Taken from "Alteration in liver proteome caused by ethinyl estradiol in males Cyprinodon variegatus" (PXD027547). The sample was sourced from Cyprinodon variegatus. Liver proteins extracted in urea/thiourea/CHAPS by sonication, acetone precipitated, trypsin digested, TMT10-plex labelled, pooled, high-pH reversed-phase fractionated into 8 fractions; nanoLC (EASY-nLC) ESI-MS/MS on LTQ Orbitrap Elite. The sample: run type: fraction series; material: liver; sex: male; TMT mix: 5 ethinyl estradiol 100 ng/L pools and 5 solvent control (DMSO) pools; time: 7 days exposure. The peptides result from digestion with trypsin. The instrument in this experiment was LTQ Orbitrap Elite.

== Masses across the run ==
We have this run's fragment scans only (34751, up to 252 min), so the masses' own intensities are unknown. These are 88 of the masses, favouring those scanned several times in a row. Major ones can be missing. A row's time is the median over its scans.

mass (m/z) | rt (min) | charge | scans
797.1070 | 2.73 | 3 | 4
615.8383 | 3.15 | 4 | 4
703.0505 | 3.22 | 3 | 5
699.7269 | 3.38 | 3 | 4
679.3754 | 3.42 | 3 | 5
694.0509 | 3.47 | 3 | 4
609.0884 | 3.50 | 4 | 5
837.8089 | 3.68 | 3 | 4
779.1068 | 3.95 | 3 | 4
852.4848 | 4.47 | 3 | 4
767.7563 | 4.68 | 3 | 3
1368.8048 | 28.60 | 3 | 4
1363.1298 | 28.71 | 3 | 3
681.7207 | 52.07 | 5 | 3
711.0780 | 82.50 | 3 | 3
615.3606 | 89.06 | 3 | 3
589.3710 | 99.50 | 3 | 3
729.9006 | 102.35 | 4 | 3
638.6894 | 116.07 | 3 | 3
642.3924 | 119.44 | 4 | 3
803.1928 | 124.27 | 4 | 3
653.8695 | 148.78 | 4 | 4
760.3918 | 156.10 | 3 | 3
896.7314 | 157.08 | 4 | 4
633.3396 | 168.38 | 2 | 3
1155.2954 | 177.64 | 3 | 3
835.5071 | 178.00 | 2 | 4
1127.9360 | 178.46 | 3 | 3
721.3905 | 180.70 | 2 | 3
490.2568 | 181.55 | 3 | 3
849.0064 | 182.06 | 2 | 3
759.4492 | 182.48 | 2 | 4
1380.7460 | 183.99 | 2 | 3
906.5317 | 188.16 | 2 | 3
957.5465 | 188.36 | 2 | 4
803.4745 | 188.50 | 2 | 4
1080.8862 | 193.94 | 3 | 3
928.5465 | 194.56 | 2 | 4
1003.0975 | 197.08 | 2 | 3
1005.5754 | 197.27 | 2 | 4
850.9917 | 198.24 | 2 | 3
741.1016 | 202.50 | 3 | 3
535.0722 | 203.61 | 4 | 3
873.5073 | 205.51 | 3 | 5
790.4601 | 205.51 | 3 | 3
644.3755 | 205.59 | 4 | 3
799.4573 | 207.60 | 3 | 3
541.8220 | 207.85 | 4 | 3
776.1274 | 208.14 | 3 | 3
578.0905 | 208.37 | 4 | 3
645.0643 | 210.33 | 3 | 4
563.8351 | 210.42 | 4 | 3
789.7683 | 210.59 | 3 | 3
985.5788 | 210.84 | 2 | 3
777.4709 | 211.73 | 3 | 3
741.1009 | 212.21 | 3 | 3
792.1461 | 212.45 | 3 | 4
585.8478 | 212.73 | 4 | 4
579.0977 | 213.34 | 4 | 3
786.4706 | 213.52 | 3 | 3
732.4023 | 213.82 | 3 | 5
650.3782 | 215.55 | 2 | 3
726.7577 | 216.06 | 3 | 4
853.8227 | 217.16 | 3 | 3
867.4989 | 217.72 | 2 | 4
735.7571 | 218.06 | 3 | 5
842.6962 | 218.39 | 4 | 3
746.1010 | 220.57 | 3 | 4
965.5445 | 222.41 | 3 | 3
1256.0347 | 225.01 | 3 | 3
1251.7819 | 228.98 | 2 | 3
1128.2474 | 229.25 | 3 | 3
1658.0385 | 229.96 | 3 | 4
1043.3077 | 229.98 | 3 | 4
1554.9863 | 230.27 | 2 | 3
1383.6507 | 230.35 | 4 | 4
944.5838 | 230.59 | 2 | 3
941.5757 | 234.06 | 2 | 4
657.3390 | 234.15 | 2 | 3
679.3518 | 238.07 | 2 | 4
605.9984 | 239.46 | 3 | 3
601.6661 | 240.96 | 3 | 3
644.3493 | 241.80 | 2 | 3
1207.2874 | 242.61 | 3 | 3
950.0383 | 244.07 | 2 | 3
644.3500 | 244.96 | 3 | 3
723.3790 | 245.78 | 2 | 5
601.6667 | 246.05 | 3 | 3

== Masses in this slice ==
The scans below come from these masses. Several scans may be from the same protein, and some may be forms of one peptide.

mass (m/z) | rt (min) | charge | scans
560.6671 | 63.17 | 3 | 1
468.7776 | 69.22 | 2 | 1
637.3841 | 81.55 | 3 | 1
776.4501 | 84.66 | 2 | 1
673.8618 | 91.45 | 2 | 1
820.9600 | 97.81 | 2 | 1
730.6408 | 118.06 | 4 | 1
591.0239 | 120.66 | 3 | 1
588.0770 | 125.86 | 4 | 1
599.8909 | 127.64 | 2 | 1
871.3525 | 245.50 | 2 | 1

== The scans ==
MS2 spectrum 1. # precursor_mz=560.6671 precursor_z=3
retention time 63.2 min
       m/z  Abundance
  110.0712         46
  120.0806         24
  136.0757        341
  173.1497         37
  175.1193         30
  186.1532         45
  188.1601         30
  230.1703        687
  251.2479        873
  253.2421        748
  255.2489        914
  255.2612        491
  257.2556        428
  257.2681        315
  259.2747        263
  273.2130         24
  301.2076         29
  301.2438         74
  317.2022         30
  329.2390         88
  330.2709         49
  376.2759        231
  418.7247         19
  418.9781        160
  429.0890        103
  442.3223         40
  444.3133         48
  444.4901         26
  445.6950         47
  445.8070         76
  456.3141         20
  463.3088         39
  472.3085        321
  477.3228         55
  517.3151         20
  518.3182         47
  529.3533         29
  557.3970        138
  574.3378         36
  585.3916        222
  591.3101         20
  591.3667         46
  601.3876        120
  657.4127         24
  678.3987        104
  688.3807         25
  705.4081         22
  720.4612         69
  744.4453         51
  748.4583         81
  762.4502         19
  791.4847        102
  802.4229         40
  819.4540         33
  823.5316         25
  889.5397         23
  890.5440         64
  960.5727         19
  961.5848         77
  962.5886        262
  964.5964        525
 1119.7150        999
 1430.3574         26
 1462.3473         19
Fragment matches: 376.2759 y1+ +K(+229.16), 477.3228 y2+ +T, 591.3667 y3+ +N, 705.4081 y4+ +N, 819.4540 y5+ +N, 472.3085 b2+ +K(+229.16)N, 585.3916 b3+ +L, 748.4583 b4+ +Y, 574.3378 y3-NH3+, 688.3807 y4-NH3+, 802.4229 y5-NH3+, 330.2709 a1+, 444.3133 a2+, 557.3970 a3+, 720.4612 a4+, 136.0757 immonium Y, 230.1703 whole tag
Peptide: K(+229.16)NLYINNNTK(+229.16)
Match probability: 85%
Competing matches: (+229.16)-KNLYINNNTK(+229.16) (15%)
The fragments leave the site open.
Protein: Succinate--CoA ligase [ADP/GDP-forming] subunit alpha, mitochondrial (SUCLG1, A0A3Q2CYA6)

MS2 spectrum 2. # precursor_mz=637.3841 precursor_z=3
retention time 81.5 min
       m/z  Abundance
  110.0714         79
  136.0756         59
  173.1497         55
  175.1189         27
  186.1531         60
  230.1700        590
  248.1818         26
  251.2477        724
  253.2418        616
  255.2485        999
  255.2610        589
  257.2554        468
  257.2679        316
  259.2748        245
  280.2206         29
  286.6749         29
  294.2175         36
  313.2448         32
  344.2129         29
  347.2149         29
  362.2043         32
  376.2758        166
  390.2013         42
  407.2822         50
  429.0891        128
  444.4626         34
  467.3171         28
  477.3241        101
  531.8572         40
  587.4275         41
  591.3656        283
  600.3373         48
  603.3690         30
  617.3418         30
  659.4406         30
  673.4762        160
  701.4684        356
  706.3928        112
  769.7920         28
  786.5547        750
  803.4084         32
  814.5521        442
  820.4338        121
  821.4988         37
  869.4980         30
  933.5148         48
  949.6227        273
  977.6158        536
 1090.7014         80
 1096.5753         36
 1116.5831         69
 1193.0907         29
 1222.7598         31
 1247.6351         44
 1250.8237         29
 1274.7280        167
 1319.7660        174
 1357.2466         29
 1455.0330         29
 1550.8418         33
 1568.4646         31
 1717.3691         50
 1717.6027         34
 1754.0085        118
Relative to scan 1, the neutral mass is about 230.15 Da heavier. The peaks in common include scan 1's y1+, y2+ and y3+.
Fragment matches: 376.2758 y1+ +K(+229.16), 477.3241 y2+ +T, 591.3656 y3+ +N, 706.3928 y4+ +N(+0.98), 820.4338 y5+ +N, 933.5148 y6+ +I, 1096.5753 y7+ +Y, 587.4275 b1+ +(+229.16)-K(+229.16), 294.2175 b1++, 701.4684 b2+ +N, 814.5521 b3+ +L, 977.6158 b4+ +Y, 1090.7014 b5+ +I, 1319.7660 b7+ +NN(+0.98), 803.4084 y5-NH3+, 673.4762 a2+, 786.5547 a3+, 949.6227 a4+, 136.0756 immonium Y, 230.1700 whole tag
Peptide: (+229.16)-K(+229.16)NLYINN(+0.98)NTK(+229.16)
Match probability: 95%
Protein: Succinate--CoA ligase [ADP/GDP-forming] subunit alpha, mitochondrial (SUCLG1, A0A3Q2CYA6)

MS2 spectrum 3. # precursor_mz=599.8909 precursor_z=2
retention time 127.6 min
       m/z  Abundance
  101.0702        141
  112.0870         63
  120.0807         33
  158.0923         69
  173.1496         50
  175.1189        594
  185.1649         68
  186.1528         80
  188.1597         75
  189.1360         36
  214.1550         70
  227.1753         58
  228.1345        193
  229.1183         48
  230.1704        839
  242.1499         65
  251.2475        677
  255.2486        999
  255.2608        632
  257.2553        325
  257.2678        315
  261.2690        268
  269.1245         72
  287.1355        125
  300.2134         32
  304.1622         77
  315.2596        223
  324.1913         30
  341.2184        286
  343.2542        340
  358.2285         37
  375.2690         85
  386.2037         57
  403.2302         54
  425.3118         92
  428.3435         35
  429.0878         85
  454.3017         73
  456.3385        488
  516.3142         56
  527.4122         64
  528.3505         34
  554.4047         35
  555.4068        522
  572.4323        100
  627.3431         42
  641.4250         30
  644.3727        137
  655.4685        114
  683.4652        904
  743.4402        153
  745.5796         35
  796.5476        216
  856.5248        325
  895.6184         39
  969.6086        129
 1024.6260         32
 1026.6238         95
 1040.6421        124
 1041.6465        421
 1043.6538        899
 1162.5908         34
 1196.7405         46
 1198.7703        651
Fragment matches: 175.1189 y1+ +R, 304.1622 y2+ +E, 403.2302 y3+ +V, 516.3142 y4+ +I, 644.3727 y5+ +Q, 743.4402 y6+ +V, 856.5248 y7+ +L, 343.2542 b1+ +(+229.16)-L, 456.3385 b2+ +L, 555.4068 b3+ +V, 683.4652 b4+ +Q, 796.5476 b5+ +I, 895.6184 b6+ +V, 158.0923 y1-NH3+, 287.1355 y2-NH3+, 386.2037 y3-NH3+, 627.3431 y5-NH3+, 315.2596 a1+, 428.3435 a2+, 527.4122 a3+, 655.4685 a4+, 1198.7703 prec+, 341.2184 internal LVQ, 454.3017 internal LVQI, 101.0702 immonium Q, 112.0870 immonium R-NH3, 230.1704 whole tag
Peptide: (+229.16)-LLVQIVER
Match probability: 99%
Protein: Far upstream element-binding protein 3-like (A0A3Q2FKA7)

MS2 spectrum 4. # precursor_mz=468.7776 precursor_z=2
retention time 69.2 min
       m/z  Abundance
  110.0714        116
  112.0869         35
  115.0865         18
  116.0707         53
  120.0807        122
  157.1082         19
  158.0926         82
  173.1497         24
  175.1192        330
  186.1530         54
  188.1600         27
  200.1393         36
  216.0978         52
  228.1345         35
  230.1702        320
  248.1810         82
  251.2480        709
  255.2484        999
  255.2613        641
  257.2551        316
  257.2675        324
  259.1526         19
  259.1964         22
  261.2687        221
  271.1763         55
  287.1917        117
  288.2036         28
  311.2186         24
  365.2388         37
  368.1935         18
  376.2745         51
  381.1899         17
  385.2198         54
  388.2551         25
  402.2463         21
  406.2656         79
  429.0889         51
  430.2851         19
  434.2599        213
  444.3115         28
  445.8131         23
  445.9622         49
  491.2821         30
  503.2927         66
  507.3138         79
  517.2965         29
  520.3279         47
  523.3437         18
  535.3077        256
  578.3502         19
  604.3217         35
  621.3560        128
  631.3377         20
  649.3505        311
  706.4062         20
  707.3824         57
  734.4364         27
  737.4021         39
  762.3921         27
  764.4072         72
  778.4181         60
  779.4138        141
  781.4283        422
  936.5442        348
Fragment matches: 175.1192 y1+ +R, 288.2036 y2+ +L, 503.2927 y5+ +GSA, 287.1917 b1+ +(+229.16)-G, 434.2599 b2+ +F, 491.2821 b3+ +G, 649.3505 b5+ +SA, 157.1082 y1-H2O+, 158.0926 y1-NH3+, 271.1763 y2-NH3+, 631.3377 b5-H2O+, 259.1964 a1+, 406.2656 a2+, 621.3560 a5+, 936.5442 prec+, 112.0869 immonium R-NH3, 120.0807 immonium F, 230.1702 whole tag
Peptide: (+229.16)-GFGSALR
Match probability: 95%
Protein: Far upstream element-binding protein 3-like (A0A3Q2FKA7)

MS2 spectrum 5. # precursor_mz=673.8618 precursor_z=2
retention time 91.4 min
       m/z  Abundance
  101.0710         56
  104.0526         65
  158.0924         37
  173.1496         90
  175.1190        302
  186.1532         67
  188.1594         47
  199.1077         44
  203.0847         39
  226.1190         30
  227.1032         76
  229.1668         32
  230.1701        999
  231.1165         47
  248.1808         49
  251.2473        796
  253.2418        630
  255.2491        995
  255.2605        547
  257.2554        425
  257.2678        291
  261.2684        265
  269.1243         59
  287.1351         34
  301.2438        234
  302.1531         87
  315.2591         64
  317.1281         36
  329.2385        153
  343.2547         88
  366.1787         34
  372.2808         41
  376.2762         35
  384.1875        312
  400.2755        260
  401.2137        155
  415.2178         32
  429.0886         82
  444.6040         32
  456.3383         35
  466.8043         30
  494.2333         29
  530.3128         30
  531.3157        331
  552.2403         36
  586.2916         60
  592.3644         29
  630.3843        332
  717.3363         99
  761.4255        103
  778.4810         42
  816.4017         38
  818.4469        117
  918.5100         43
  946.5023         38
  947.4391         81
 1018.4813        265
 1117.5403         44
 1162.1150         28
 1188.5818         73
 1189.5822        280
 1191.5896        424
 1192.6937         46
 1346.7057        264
Fragment matches: 175.1190 y1+ +R, 401.2137 y3+ +PE, 586.2916 y5+ +GQ, 717.3363 y6+ +M, 816.4017 y7+ +V, 947.4391 y8+ +M, 1018.4813 y9+ +A, 329.2385 b1+ +(+229.16)-V, 400.2755 b2+ +A, 531.3157 b3+ +M, 630.3843 b4+ +V, 761.4255 b5+ +M, 818.4469 b6+ +G, 946.5023 b7+ +Q, 158.0924 y1-NH3+, 287.1351 y2-NH3+, 384.1875 y3-NH3+, 301.2438 a1+, 372.2808 a2+, 918.5100 a7+, 1346.7057 prec+, 302.1531 internal AMV, 317.1281 internal MGQ, 101.0710 immonium Q, 104.0526 immonium M, 230.1701 whole tag
Peptide: (+229.16)-VAMVMGQPER
Match probability: 99%
Protein: Far upstream element-binding protein 3-like (A0A3Q2FKA7)

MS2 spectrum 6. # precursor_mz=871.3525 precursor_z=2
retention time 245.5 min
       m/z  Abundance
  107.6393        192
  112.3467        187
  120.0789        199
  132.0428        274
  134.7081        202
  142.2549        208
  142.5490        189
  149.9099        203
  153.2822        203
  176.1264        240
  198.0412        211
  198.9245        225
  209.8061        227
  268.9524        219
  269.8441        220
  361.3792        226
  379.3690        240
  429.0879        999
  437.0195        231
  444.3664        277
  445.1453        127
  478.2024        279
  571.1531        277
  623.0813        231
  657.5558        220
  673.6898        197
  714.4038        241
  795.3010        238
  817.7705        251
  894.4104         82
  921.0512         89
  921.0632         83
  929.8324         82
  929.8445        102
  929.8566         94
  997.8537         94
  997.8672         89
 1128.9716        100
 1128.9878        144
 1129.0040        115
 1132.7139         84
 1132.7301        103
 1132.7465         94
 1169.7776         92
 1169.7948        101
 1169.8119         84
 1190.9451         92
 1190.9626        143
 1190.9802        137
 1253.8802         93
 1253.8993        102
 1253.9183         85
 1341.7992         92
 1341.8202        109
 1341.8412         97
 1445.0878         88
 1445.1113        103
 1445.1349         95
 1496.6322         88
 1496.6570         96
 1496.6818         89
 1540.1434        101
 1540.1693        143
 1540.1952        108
Fragment matches: none made
Peptide: not identified

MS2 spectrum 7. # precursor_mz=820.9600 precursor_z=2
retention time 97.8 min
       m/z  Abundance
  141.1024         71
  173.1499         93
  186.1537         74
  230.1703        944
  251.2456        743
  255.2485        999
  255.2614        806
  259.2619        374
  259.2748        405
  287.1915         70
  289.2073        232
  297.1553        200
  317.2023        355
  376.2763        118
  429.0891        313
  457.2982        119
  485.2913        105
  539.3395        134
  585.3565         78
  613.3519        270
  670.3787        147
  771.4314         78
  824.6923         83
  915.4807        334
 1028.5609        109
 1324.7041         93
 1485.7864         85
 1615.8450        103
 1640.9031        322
Fragment matches: 376.2763 y1+ +K(+229.16), 539.3395 y2+ +Y, 670.3787 y3+ +M, 771.4314 y4+ +T, 915.4807 y6+ +GS, 1028.5609 y7+ +L, 1324.7041 y10+ +PAQ, 317.2023 b1+ +(+229.16)-S, 485.2913 b3+ +PA, 613.3519 b4+ +Q, 289.2073 a1+, 457.2982 a3+, 585.3565 a4+, 1640.9031 prec+, 297.1553 internal PAQ, 230.1703 whole tag
Peptide: (+229.16)-SPAQLGSTMYK(+229.16)
Match probability: 99%
Protein: Succinate--CoA ligase [ADP/GDP-forming] subunit alpha, mitochondrial (SUCLG1, A0A3Q2CYA6)

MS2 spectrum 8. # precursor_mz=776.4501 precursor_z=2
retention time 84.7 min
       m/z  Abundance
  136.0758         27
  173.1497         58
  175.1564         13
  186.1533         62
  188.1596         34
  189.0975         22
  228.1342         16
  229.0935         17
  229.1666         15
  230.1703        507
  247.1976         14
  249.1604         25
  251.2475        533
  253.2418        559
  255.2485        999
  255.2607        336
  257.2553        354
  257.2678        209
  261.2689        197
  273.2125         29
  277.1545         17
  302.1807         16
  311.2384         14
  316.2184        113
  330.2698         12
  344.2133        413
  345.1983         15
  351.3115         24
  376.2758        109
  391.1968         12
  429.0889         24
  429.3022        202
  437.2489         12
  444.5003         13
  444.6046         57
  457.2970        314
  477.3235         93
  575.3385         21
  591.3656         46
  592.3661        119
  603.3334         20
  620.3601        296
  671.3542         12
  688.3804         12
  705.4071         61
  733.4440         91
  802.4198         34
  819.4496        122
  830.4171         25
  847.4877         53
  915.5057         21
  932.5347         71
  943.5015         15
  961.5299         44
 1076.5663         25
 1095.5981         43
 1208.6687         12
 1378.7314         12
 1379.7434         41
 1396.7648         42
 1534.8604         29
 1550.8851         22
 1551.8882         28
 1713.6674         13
Compared with scan 1, the neutral mass is about 128.09 Da lighter. The peaks in common include that scan's y1+, y2+, y3+, y4+ and y5+. Shifted by that mass: scan 1's b2+ to 344.2133 (b1+ here), b3+ to 457.2970 (b2+ here), b4+ to 620.3601 (b3+ here).
Fragment matches: 376.2758 y1+ +K(+229.16), 477.3235 y2+ +T, 591.3656 y3+ +N, 705.4071 y4+ +N, 819.4496 y5+ +N, 932.5347 y6+ +I, 1095.5981 y7+ +Y, 344.2133 b1+ +(+229.16)-N, 457.2970 b2+ +L, 620.3601 b3+ +Y, 733.4440 b4+ +I, 847.4877 b5+ +N, 961.5299 b6+ +N, 688.3804 y4-NH3+, 802.4198 y5-NH3+, 915.5057 y6-NH3+, 603.3334 b3-NH3+, 316.2184 a1+, 429.3022 a2+, 592.3661 a3+, 1551.8882 prec+, 391.1968 internal YIN, 136.0758 immonium Y, 230.1703 whole tag
Peptide: (+229.16)-NLYINNNTK(+229.16)
Match probability: 99%
Protein: Succinate--CoA ligase [ADP/GDP-forming] subunit alpha, mitochondrial (SUCLG1, A0A3Q2CYA6)

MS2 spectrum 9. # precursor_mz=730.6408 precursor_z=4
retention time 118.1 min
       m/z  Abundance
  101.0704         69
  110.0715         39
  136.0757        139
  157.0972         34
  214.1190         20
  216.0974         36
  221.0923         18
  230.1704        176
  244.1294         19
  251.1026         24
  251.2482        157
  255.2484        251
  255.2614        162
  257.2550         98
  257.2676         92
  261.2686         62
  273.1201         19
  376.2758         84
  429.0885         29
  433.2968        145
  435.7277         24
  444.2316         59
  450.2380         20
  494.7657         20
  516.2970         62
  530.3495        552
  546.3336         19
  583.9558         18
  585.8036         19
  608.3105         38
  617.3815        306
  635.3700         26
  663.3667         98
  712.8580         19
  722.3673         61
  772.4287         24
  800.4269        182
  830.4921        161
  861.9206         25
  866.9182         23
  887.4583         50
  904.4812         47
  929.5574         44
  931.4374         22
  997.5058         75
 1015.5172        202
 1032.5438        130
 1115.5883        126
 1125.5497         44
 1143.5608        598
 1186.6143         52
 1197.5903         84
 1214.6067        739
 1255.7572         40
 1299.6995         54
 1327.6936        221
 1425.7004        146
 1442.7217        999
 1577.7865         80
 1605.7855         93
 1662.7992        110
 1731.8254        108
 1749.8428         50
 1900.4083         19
Fragment matches: 376.2758 y1+ +K(+229.16), 433.2968 y2+ +G, 530.3495 y3+ +P, 617.3815 y4+ +S, 830.4921 y7+ +GGV, 929.5574 y8+ +V, 516.2970 b3+ +(+229.16)-QGT, 663.3667 b4+ +F, 800.4269 b5+ +H, 887.4583 b6+ +S, 444.2316 b6++, 1015.5172 b7+ +Q, 1214.6067 b9+ +QA, 1327.6936 b10+ +L, 1442.7217 b11+ +D, 1605.7855 b12+ +Y, 1662.7992 b13+ +G, 1749.8428 b14+ +S, 997.5058 b7-H2O+, 1197.5903 b9-NH3+, 1425.7004 b11-NH3+, 712.8580 b11-H2O++, 1731.8254 b14-H2O+, 635.3700 a4+, 772.4287 a5+, 1186.6143 a9+, 1299.6995 a10+, 1577.7865 a12+, 157.0972 internal VG, 214.1190 internal VGG, 216.0974 internal SQ, 221.0923 internal YG, 244.1294 internal GVS, 273.1201 internal GSQ, 101.0704 immonium Q, 110.0715 immonium H, 136.0757 immonium Y, 230.1704 whole tag
Peptide: (+229.16)-QGTFHSQQALDYGSQLVGGVSPGK(+229.16)
Match probability: 99%
Protein: Succinate--CoA ligase [ADP/GDP-forming] subunit alpha, mitochondrial (SUCLG1, A0A3Q2CYA6)

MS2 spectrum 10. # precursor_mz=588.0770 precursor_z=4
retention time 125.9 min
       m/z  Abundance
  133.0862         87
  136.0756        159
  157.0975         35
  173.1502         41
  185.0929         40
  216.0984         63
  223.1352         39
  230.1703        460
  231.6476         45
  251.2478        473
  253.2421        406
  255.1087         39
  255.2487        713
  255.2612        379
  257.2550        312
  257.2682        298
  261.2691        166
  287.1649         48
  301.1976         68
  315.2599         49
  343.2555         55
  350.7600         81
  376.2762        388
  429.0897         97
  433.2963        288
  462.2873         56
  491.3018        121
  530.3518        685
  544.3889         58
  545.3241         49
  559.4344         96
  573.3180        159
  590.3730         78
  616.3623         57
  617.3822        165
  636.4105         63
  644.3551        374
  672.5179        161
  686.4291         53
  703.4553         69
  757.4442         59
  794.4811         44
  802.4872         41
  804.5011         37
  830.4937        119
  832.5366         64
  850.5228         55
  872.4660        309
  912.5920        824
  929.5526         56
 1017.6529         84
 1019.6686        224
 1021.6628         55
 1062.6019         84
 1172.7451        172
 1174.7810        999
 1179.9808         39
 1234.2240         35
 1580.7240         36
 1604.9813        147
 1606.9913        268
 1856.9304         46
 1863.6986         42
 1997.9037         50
Against scan 9, the neutral mass is about 570.26 Da lighter. Shared peaks include scan 9's y1+, y2+, y3+, y4+, y7+ and y8+. Shifted by that mass: scan 9's b9+ to 644.3551 (b4+ here), b10+ to 757.4442 (b5+ here), b11+ to 872.4660 (b6+ here).
Fragment matches: 376.2762 y1+ +K(+229.16), 433.2963 y2+ +G, 530.3518 y3+ +P, 617.3822 y4+ +S, 830.4937 y7+ +GGV, 929.5526 y8+ +V, 573.3180 b3+ +(+229.16)-SQQ, 644.3551 b4+ +A, 757.4442 b5+ +L, 872.4660 b6+ +D, 545.3241 a3+, 616.3623 a4+, 136.0756 immonium Y, 230.1703 whole tag
Peptide: (+229.16)-SQQALDYGSQLVGGVSPGK(+229.16)
Match probability: 99%
Protein: Succinate--CoA ligase [ADP/GDP-forming] subunit alpha, mitochondrial (SUCLG1, A0A3Q2CYA6)

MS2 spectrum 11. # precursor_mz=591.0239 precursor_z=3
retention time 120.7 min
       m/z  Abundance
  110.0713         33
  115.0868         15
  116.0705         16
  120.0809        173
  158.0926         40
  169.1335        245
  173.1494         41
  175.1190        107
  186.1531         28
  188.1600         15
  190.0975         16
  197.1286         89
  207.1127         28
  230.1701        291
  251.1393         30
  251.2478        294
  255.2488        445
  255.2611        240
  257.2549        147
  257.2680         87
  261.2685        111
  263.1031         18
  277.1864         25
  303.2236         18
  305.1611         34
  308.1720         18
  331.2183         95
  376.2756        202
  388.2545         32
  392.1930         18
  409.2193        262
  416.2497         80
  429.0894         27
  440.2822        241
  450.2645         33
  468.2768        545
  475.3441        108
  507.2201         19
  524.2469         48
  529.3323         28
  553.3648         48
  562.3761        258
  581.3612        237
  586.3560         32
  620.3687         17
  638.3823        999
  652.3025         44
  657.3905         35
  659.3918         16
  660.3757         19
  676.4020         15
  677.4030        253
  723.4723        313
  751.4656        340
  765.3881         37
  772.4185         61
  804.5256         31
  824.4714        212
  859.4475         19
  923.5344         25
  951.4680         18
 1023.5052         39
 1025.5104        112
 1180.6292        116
Fragment matches: 376.2756 y1+ +K(+229.16), 475.3441 y2+ +V, 562.3761 y3+ +S, 677.4030 y4+ +N(+0.98), 824.4714 y5+ +F, 923.5344 y6+ +V, 331.2183 b1+ +(+229.16)-T, 468.2768 b2+ +H, 581.3612 b3+ +L, 638.3823 b4+ +G, 751.4656 b5+ +L, 659.3918 y4-H2O+, 660.3757 y4-NH3+, 450.2645 b2-H2O+, 620.3687 b4-H2O+, 303.2236 a1+, 440.2822 a2+, 553.3648 a3+, 723.4723 a5+, 169.1335 internal PV-CO, 197.1286 internal PV, 263.1031 internal FN(+0.98), 308.1720 internal HLG, 110.0713 immonium H, 120.0809 immonium F, 230.1701 whole tag
Peptide: (+229.16)-THLGLPVFN(+0.98)SVK(+229.16)
Match probability: 99%
Protein: Succinate--CoA ligase [ADP/GDP-forming] subunit alpha, mitochondrial (SUCLG1, A0A3Q2CYA6)

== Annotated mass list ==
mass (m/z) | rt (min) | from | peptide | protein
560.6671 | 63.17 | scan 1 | K(+229.16)NLYINNNTK(+229.16) (site uncertain) | SUCLG1
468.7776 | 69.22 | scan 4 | (+229.16)-GFGSALR | Far upstream element-binding protein 3-like (A0A3Q2FKA7)
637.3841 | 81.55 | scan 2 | (+229.16)-K(+229.16)NLYINN(+0.98)NTK(+229.16) | SUCLG1
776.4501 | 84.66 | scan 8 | (+229.16)-NLYINNNTK(+229.16) | SUCLG1
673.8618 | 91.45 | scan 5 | (+229.16)-VAMVMGQPER | Far upstream element-binding protein 3-like (A0A3Q2FKA7)
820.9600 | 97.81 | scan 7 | (+229.16)-SPAQLGSTMYK(+229.16) | SUCLG1
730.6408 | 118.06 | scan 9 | (+229.16)-QGTFHSQQALDYGSQLVGGVSPGK(+229.16) | SUCLG1
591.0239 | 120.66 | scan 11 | (+229.16)-THLGLPVFN(+0.98)SVK(+229.16) | SUCLG1
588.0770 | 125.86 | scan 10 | (+229.16)-SQQALDYGSQLVGGVSPGK(+229.16) | SUCLG1
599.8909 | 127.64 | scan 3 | (+229.16)-LLVQIVER | Far upstream element-binding protein 3-like (A0A3Q2FKA7)
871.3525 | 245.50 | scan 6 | unassigned | -

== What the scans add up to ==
- Scans 1, 2, 7, 8, 9, 10 and 11: 6 peptides of Succinate--CoA ligase [ADP/GDP-forming] subunit alpha, mitochondrial (SUCLG1, A0A3Q2CYA6). These scans cover residues 26-35, 45-68, 72-83 and 306-316 of its 324 residues.
- Scans 3, 4 and 5: 3 peptides of Far upstream element-binding protein 3-like (A0A3Q2FKA7). These scans cover residues 134-141, 293-302 and 322-328 of its 451 residues.